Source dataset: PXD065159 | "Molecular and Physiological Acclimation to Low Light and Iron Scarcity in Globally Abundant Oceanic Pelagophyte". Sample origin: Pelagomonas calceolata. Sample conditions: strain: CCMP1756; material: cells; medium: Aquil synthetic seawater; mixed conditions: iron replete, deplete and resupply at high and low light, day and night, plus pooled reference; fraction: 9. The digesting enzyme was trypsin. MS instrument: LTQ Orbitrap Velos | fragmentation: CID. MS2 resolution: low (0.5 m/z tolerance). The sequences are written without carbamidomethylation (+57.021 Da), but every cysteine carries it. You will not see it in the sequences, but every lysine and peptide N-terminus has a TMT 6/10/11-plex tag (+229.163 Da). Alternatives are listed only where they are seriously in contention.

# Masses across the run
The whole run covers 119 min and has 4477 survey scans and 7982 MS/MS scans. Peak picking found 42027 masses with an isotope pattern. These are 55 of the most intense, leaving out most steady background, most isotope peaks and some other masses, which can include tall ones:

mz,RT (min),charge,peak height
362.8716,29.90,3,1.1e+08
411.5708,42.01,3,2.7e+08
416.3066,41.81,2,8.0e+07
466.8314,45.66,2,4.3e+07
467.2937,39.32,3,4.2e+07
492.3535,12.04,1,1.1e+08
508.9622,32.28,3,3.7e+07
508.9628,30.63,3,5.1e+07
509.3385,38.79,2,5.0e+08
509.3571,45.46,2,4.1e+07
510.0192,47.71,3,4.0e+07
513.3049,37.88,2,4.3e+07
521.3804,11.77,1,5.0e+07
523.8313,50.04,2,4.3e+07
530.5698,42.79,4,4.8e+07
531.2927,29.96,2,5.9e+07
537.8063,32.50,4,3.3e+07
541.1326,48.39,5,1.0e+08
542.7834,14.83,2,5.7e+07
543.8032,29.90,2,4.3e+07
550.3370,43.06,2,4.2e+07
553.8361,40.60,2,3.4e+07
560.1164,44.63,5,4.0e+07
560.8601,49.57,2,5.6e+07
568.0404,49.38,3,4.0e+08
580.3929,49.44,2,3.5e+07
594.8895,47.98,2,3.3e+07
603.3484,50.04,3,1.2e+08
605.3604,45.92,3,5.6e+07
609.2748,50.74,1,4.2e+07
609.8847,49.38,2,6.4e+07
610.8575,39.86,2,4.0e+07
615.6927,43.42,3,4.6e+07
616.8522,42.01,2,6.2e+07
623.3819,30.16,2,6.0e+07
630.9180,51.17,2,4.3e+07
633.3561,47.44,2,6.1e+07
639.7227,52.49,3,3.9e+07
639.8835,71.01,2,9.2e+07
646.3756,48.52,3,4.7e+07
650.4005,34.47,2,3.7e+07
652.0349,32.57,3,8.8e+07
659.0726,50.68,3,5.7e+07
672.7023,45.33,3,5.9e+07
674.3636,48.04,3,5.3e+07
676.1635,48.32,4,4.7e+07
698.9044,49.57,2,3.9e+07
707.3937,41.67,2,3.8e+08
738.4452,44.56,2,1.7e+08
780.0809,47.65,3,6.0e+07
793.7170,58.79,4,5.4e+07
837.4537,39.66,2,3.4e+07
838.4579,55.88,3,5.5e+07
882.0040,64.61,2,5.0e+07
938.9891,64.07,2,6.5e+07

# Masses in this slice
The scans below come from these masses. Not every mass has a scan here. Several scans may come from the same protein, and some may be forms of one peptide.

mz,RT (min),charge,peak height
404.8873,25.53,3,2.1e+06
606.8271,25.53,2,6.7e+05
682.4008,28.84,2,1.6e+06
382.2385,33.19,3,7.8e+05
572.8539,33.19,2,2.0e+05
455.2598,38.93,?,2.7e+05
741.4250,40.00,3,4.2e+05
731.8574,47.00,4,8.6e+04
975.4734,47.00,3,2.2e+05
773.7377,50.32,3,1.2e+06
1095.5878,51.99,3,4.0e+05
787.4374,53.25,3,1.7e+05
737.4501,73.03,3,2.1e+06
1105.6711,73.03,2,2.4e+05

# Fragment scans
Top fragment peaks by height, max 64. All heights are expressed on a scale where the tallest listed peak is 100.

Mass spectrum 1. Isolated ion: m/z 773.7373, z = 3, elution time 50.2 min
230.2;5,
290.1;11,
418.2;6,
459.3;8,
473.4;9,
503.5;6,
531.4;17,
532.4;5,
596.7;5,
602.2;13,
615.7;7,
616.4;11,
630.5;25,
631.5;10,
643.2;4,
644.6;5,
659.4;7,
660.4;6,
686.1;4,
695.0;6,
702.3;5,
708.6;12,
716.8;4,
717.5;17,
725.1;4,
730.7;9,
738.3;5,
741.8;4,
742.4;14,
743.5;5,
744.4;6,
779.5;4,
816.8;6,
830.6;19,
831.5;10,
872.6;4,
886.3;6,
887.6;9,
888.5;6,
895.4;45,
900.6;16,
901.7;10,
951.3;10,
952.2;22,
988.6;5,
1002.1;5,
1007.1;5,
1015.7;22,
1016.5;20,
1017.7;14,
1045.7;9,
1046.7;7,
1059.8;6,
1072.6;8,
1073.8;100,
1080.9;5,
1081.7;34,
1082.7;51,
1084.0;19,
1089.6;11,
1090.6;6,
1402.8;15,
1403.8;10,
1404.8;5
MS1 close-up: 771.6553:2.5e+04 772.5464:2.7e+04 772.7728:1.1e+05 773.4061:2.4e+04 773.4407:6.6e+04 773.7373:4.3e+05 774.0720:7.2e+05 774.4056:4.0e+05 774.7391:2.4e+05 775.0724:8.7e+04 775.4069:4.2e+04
Top candidate: GMIVMRPSETTVQQLEDR (99%)
What each peak is:
290.1 y2
418.2 b2
459.3 b6++
503.5 a3
531.4 b3
630.5 b4
631.5 b4 isotope
830.6 b13++
887.6 y7
888.5 y7 isotope
895.4 y15++
900.6 b6-NH3
901.7 b6-NH3 isotope
951.3 b15++
988.6 y8
1015.7 b16++
1072.6 y9-NH3
1089.6 y9
1090.6 y9 isotope
1402.8 y12
1403.8 y12 isotope

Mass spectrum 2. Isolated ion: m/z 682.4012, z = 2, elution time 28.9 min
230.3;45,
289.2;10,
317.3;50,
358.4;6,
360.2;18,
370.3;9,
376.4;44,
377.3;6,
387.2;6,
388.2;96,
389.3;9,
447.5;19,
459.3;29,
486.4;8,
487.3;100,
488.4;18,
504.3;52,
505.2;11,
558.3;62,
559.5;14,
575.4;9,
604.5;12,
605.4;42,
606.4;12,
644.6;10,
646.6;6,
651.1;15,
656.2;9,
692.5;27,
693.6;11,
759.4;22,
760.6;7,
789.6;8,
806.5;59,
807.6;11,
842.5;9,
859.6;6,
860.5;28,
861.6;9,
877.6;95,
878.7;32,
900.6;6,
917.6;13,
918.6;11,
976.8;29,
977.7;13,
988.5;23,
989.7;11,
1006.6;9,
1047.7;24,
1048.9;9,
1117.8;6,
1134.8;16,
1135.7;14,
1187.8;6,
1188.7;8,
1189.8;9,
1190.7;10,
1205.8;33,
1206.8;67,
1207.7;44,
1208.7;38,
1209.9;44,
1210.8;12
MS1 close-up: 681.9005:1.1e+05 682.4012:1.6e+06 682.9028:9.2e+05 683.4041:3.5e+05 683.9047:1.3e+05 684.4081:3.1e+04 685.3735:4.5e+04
Top candidate: SAVANSTGAK (99%)
What each peak is:
289.2 a1
317.3 b1
358.4 y1-H2O
360.2 a2
370.3 b2-H2O
376.4 y1
377.3 y1 isotope
388.2 b2
389.3 b2 isotope
447.5 y2
459.3 a3
486.4 y3-H2O
487.3 b3
488.4 b3 isotope
504.3 y3
505.2 y3 isotope
558.3 b4
605.4 y4
606.4 y4 isotope
692.5 y5
693.6 y5 isotope
759.4 b6
806.5 y6
807.6 y6 isotope
842.5 b7-H2O
859.6 y7-H2O
860.5 b7
861.6 b7 isotope
877.6 y7
878.7 y7 isotope
900.6 b8-NH3
917.6 b8
988.5 b9
989.7 b9 isotope
1047.7 y9
1048.9 y9 isotope

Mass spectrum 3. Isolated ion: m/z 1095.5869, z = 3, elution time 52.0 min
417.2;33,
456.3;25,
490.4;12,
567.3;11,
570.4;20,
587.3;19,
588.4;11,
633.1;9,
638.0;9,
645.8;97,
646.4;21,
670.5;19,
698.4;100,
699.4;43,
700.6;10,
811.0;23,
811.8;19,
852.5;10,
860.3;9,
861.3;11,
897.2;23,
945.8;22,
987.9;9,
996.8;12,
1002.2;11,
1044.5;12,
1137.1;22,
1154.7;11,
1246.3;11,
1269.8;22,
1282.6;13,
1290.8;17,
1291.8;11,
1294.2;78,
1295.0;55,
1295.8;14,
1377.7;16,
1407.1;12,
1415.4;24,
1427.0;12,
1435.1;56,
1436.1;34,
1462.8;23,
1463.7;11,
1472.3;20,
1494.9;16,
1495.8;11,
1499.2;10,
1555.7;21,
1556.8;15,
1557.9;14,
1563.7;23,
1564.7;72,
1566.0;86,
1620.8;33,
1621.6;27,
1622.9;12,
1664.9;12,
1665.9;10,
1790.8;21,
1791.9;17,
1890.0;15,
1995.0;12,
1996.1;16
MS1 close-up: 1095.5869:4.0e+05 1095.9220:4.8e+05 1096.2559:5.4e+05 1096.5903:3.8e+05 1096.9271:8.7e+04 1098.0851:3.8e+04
Top candidate: LLNQPGSGASQIVAVGTGDNAKSEDELR (99%)
What each peak is:
417.2 y3
456.3 b2
570.4 b3
645.8 y9++
698.4 b4
699.4 b4 isotope
811.0 y13++
852.5 b6
860.3 y14++
861.3 b16++
945.8 y16++
1002.2 y17++
1154.7 b10
1282.6 b11
1290.8 y9
1291.8 y9 isotope
1294.2 y24++
1377.7 b12-H2O or b24++
1415.4 y26++
1435.1 b25++
1462.8 y11
1463.7 y11 isotope
1494.9 b13
1495.8 b13 isotope
1499.2 b26++
1555.7 b27++
1563.7 y12
1566.0 b14
1620.8 y13
1621.6 y13 isotope
1664.9 b15
1665.9 b15 isotope
1790.8 y15
1791.9 y15 isotope
1890.0 y16
1995.0 b19
1996.1 b19 isotope

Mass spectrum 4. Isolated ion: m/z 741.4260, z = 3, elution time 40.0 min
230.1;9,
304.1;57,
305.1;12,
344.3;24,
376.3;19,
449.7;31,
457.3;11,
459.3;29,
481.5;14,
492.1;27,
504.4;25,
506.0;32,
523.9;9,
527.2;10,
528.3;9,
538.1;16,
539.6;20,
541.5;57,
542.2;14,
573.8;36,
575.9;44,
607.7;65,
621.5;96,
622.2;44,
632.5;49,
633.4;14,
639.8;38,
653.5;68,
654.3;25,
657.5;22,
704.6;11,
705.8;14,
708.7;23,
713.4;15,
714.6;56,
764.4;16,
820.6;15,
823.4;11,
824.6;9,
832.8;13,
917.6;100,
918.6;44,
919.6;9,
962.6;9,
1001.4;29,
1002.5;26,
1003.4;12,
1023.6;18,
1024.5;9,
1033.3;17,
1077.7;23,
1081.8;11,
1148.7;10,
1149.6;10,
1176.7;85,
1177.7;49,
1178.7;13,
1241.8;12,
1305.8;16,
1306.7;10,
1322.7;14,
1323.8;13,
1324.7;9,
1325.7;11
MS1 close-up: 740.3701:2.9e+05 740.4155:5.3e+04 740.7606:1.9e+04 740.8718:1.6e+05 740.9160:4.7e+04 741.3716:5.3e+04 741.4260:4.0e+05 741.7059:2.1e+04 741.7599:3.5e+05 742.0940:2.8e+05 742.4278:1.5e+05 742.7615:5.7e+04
Top candidate: M[Oxidation]KLNIACPSTGAQK (99%)
What each peak is:
376.3 y1
459.3 y7++
481.5 b4++
504.4 y2
538.1 b5++
539.6 y8++
573.8 b6++
632.5 y4
633.4 y4 isotope
653.5 b7++
820.6 y6
917.6 y7
918.6 y7 isotope
1077.7 y8
1148.7 y9
1305.8 b7
1306.7 b7 isotope

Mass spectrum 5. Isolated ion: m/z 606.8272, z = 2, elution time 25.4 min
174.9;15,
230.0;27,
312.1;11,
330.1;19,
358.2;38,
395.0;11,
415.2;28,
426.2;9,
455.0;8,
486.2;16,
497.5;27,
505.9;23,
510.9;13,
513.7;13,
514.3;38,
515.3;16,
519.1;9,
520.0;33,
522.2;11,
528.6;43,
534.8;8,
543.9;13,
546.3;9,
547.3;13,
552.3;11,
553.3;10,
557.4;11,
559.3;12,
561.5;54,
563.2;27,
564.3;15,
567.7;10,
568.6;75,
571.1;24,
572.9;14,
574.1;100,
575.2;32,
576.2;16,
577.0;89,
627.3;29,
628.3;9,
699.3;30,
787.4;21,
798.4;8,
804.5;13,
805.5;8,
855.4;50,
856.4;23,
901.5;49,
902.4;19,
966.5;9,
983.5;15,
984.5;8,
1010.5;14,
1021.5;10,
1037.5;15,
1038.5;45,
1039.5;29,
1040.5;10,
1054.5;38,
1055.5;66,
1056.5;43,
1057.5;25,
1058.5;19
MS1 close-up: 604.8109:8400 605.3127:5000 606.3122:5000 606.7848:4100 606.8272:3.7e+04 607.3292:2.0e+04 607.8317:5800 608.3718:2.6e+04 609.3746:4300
Top candidate: QGVLCNHR (99%)
What each peak is:
174.9 y1
312.1 y2
330.1 a1
358.2 b1
415.2 b2
426.2 y3
486.2 a3
514.3 b3
515.3 b3 isotope
520.0 b7++
627.3 b4
628.3 b4 isotope
699.3 y5
787.4 b5
798.4 y6
855.4 y7
856.4 y7 isotope
901.5 b6
902.4 b6 isotope
1010.5 a7
1021.5 b7-NH3
1038.5 b7
1039.5 b7 isotope

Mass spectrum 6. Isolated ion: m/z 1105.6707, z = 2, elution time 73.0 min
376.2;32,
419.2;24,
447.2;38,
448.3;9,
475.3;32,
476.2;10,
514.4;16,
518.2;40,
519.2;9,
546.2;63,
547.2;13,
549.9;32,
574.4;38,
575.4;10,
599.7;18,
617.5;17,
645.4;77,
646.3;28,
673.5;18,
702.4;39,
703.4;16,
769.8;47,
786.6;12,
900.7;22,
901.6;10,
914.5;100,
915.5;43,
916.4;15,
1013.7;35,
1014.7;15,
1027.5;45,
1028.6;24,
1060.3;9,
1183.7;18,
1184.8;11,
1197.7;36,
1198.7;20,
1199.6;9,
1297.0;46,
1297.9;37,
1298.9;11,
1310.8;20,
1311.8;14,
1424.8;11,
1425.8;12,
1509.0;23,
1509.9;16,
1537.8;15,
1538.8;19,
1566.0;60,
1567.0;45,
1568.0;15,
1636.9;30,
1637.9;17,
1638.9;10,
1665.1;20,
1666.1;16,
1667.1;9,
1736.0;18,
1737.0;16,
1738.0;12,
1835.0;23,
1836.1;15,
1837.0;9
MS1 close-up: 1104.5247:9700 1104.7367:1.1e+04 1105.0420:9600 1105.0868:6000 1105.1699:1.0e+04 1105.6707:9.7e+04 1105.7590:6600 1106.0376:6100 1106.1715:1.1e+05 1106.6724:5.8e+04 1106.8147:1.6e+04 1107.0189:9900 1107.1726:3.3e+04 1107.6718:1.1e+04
Top candidate: GCVVGPDLAVLNLVVVK (99%)
What each peak is:
376.2 y1
419.2 a2
447.2 b2
448.3 b2 isotope
475.3 y2
476.2 y2 isotope
518.2 a3
546.2 b3
547.2 b3 isotope
574.4 y3
575.4 y3 isotope
645.4 b4
646.3 b4 isotope
673.5 y4
702.4 b5
703.4 b5 isotope
786.6 y5
900.7 y6
901.6 y6 isotope
914.5 b7
915.5 b7 isotope
1013.7 y7
1014.7 y7 isotope
1027.5 b8
1028.6 b8 isotope
1183.7 y9
1184.8 y9 isotope
1197.7 b10
1198.7 b10 isotope
1297.0 y10
1297.9 y10 isotope
1310.8 b11
1311.8 b11 isotope
1424.8 b12
1425.8 b12 isotope
1509.0 y12
1509.9 y12 isotope
1537.8 b13
1566.0 y13
1567.0 y13 isotope
1636.9 b14
1637.9 b14 isotope
1665.1 y14
1666.1 y14 isotope
1736.0 b15
1737.0 b15 isotope
1835.0 b16
1836.1 b16 isotope

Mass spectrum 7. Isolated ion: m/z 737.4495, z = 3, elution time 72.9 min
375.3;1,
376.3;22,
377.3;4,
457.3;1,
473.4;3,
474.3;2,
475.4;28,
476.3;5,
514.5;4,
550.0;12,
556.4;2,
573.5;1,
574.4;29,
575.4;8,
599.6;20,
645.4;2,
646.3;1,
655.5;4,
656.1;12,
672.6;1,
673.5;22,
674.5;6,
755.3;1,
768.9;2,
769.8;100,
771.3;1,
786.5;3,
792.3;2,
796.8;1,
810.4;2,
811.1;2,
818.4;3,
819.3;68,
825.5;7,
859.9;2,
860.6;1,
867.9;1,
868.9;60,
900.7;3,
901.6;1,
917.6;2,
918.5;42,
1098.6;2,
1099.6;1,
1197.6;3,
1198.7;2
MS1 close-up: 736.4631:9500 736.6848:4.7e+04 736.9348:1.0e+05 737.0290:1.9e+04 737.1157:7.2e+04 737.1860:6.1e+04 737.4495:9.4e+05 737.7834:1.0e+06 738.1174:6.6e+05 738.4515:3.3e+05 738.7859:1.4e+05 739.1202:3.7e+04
Same neutral mass as scan 6, in a different charge state and at about the same time. The peaks in common include scan 6's b4, b10, y1, y2, y3, y4, y5 and y6.
Top candidate: GCVVGPDLAVLNLVVVK (99%)
What each peak is:
376.3 y1
377.3 y1 isotope
475.4 y2
476.3 y2 isotope
514.5 b8++
550.0 b9++
556.4 y3-H2O
574.4 y3
575.4 y3 isotope
599.6 b10++
645.4 b4
646.3 b4 isotope
655.5 y4-H2O
656.1 b11++
673.5 y4
674.5 y4 isotope
769.8 b13++
786.5 y5
819.3 b14++
868.9 b15++
900.7 y6
901.6 y6 isotope
918.5 b16++
1098.6 b9
1099.6 b9 isotope
1197.6 b10
1198.7 b10 isotope

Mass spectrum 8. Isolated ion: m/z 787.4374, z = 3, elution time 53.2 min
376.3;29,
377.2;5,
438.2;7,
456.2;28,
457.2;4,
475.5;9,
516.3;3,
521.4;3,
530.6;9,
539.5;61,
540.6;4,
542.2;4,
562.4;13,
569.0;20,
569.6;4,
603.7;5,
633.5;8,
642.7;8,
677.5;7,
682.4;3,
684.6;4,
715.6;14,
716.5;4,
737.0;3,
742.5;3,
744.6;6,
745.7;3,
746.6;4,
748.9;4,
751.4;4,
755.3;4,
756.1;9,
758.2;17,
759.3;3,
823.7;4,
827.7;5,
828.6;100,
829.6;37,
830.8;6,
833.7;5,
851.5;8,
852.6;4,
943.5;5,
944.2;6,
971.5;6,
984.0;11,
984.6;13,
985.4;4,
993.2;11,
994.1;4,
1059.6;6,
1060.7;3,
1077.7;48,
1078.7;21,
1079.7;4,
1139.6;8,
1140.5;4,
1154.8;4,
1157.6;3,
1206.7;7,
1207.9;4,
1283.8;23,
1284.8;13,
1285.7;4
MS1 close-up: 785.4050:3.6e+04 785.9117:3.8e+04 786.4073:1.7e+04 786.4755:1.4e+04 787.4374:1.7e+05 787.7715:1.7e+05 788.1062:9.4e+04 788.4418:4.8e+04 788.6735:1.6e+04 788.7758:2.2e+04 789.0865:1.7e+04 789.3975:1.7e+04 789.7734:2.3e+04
Top candidate: AVTTLLPGTAEPESSDSVK (99%)
What each peak is:
376.3 y1
377.2 y1 isotope
475.5 y2
539.5 y8++
562.4 y3
569.0 b10-H2O++
633.5 b11-H2O++
677.5 y4
715.6 b5
716.5 b5 isotope
823.7 y14++
828.6 b6
829.6 b6 isotope
851.5 y6
852.6 y6 isotope
993.2 b18++
1059.6 y8-H2O
1077.7 y8
1078.7 y8 isotope
1154.8 b10
1206.7 y9
1207.9 y9 isotope
1283.8 b11
1284.8 b11 isotope

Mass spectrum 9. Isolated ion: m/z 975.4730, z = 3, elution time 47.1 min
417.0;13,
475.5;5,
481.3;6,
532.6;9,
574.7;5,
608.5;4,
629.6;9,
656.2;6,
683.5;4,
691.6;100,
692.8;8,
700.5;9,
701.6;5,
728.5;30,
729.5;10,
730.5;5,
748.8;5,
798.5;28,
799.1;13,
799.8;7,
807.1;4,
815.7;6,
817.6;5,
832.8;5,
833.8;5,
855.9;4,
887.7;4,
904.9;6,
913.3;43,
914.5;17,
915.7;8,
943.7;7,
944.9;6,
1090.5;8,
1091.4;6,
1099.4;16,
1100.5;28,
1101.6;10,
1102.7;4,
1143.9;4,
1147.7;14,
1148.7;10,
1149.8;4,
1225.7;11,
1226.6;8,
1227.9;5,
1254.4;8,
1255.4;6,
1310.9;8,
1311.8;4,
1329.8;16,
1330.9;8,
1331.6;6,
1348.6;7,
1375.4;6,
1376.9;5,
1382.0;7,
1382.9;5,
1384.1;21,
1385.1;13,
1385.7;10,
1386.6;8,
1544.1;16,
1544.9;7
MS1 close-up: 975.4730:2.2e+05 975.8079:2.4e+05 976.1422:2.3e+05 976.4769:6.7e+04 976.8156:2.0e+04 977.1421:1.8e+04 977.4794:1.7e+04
Top candidate: STGPGVWADNDVDAYGEEGGGEKR (99%)
What each peak is:
417.0 y6++
475.5 b3
481.3 y7++
532.6 y2
629.6 b5
691.6 y11++
700.5 y4-H2O or a6
728.5 b6
729.5 b6 isotope
798.5 y13++
855.9 y14++
913.3 y15++
943.7 y7-H2O
1090.5 y8
1091.4 y8 isotope
1099.4 y18++
1100.5 b9
1101.6 b9 isotope
1147.7 y9
1225.7 y21++
1254.4 y22++
1310.9 y10
1311.8 y10 isotope
1329.8 b11
1330.9 b11 isotope

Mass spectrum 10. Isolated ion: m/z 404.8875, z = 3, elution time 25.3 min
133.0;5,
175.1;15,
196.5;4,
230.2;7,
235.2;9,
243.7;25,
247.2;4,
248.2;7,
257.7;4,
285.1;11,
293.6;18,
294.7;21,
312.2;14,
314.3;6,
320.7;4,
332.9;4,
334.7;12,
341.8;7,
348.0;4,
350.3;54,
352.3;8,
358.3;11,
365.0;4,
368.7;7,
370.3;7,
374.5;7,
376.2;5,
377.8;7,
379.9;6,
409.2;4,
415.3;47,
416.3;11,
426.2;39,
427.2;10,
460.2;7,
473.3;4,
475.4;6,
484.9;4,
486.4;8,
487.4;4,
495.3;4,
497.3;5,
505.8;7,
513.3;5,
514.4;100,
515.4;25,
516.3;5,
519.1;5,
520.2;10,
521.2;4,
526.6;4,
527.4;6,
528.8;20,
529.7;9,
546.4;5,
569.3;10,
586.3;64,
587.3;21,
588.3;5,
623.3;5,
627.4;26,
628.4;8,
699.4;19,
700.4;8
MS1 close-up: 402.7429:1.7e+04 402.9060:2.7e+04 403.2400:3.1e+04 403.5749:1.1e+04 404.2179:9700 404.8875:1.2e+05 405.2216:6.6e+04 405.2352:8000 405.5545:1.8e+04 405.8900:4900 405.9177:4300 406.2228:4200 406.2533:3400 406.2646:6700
Same neutral mass as scan 5, in a different charge state and at about the same time. Shared peaks include scan 5's b2, b3, b4, b7++, y1, y2, y3 and y5.
Top candidate: QGVLCNHR (99%)
What each peak is:
175.1 y1
293.6 y4++
312.2 y2
314.3 b4++
350.3 y5++
358.3 b1
409.2 y3-NH3
415.3 b2
416.3 b2 isotope
426.2 y3
427.2 y3 isotope
486.4 a3
497.3 b3-NH3
514.4 b3
515.4 b3 isotope
520.2 b7++
569.3 y4-NH3
586.3 y4
587.3 y4 isotope
627.4 b4
628.4 b4 isotope
699.4 y5
700.4 y5 isotope

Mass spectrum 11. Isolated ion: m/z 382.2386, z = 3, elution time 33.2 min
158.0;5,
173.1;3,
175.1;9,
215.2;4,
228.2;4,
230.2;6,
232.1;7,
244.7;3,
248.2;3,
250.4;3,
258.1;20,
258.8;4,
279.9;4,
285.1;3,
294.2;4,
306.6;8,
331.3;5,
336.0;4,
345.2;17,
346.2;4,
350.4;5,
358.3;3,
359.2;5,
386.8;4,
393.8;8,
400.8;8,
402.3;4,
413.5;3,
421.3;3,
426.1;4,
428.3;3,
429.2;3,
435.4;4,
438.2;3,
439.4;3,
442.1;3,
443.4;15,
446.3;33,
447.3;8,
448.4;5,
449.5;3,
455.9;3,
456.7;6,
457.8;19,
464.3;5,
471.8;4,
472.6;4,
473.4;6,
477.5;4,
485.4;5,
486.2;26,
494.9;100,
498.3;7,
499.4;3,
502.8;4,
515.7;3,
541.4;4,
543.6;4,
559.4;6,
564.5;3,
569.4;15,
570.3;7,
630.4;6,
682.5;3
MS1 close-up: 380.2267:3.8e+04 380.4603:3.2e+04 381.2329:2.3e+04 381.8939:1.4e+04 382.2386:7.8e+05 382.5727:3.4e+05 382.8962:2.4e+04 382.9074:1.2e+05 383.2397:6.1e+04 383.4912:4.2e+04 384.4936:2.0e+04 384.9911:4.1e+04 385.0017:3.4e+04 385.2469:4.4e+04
Top candidate: ERALTLGR (99%)
What each peak is:
175.1 y1
232.1 y2
258.1 b2++
306.6 y6-H2O++
345.2 y3
359.2 b1
446.3 y4
447.3 y4 isotope
486.2 b7++
559.4 y5
569.4 b3-NH3
570.3 b3-NH3 isotope
630.4 y6

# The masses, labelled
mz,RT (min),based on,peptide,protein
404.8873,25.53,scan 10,QGVLCNHR,40S ribosomal protein S6 (A0A7S3ZJK9)
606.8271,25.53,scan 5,QGVLCNHR,40S ribosomal protein S6 (A0A7S3ZJK9)
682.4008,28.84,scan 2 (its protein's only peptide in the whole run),SAVANSTGAK,STAS domain-containing protein (A0A8J2SWP3) (rests on one peptide)
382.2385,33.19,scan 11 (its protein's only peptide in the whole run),ERALTLGR,"50S ribosomal protein L32, chloroplastic (A0A7S3ZVZ5) (rests on one peptide)"
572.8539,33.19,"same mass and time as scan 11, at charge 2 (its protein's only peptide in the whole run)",ERALTLGR,"50S ribosomal protein L32, chloroplastic (A0A7S3ZVZ5) (rests on one peptide)"
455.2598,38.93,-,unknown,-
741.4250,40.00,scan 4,M[Oxidation]KLNIACPSTGAQK,40S ribosomal protein S6 (A0A7S3ZJK9)
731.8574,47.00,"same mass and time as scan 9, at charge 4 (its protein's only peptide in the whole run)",STGPGVWADNDVDAYGEEGGGEKR,G10 protein (A0A7S4E2C3) (rests on one peptide)
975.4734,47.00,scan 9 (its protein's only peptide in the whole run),STGPGVWADNDVDAYGEEGGGEKR,G10 protein (A0A7S4E2C3) (rests on one peptide)
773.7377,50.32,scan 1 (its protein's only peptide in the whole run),GMIVMRPSETTVQQLEDR,CCT-theta (A0A8J2T2J6) (rests on one peptide)
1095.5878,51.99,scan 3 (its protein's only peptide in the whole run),LLNQPGSGASQIVAVGTGDNAKSEDELR,VWFA domain-containing protein (A0A7S4E278) (rests on one peptide)
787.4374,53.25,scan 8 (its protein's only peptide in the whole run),AVTTLLPGTAEPESSDSVK,SET domain-containing protein (A0A8J2S8Z3) (rests on one peptide)
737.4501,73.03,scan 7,GCVVGPDLAVLNLVVVK,40S ribosomal protein S6 (A0A7S3ZJK9)
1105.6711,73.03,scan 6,GCVVGPDLAVLNLVVVK,40S ribosomal protein S6 (A0A7S3ZJK9)

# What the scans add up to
- Scans 4, 5, 6, 7 and 10: 3 peptides of 40S ribosomal protein S6 (PCAL00307_LOCUS730, A0A7S3ZJK9). These scans cover residues 1-14, 65-72 and 99-115 of its 243 residues.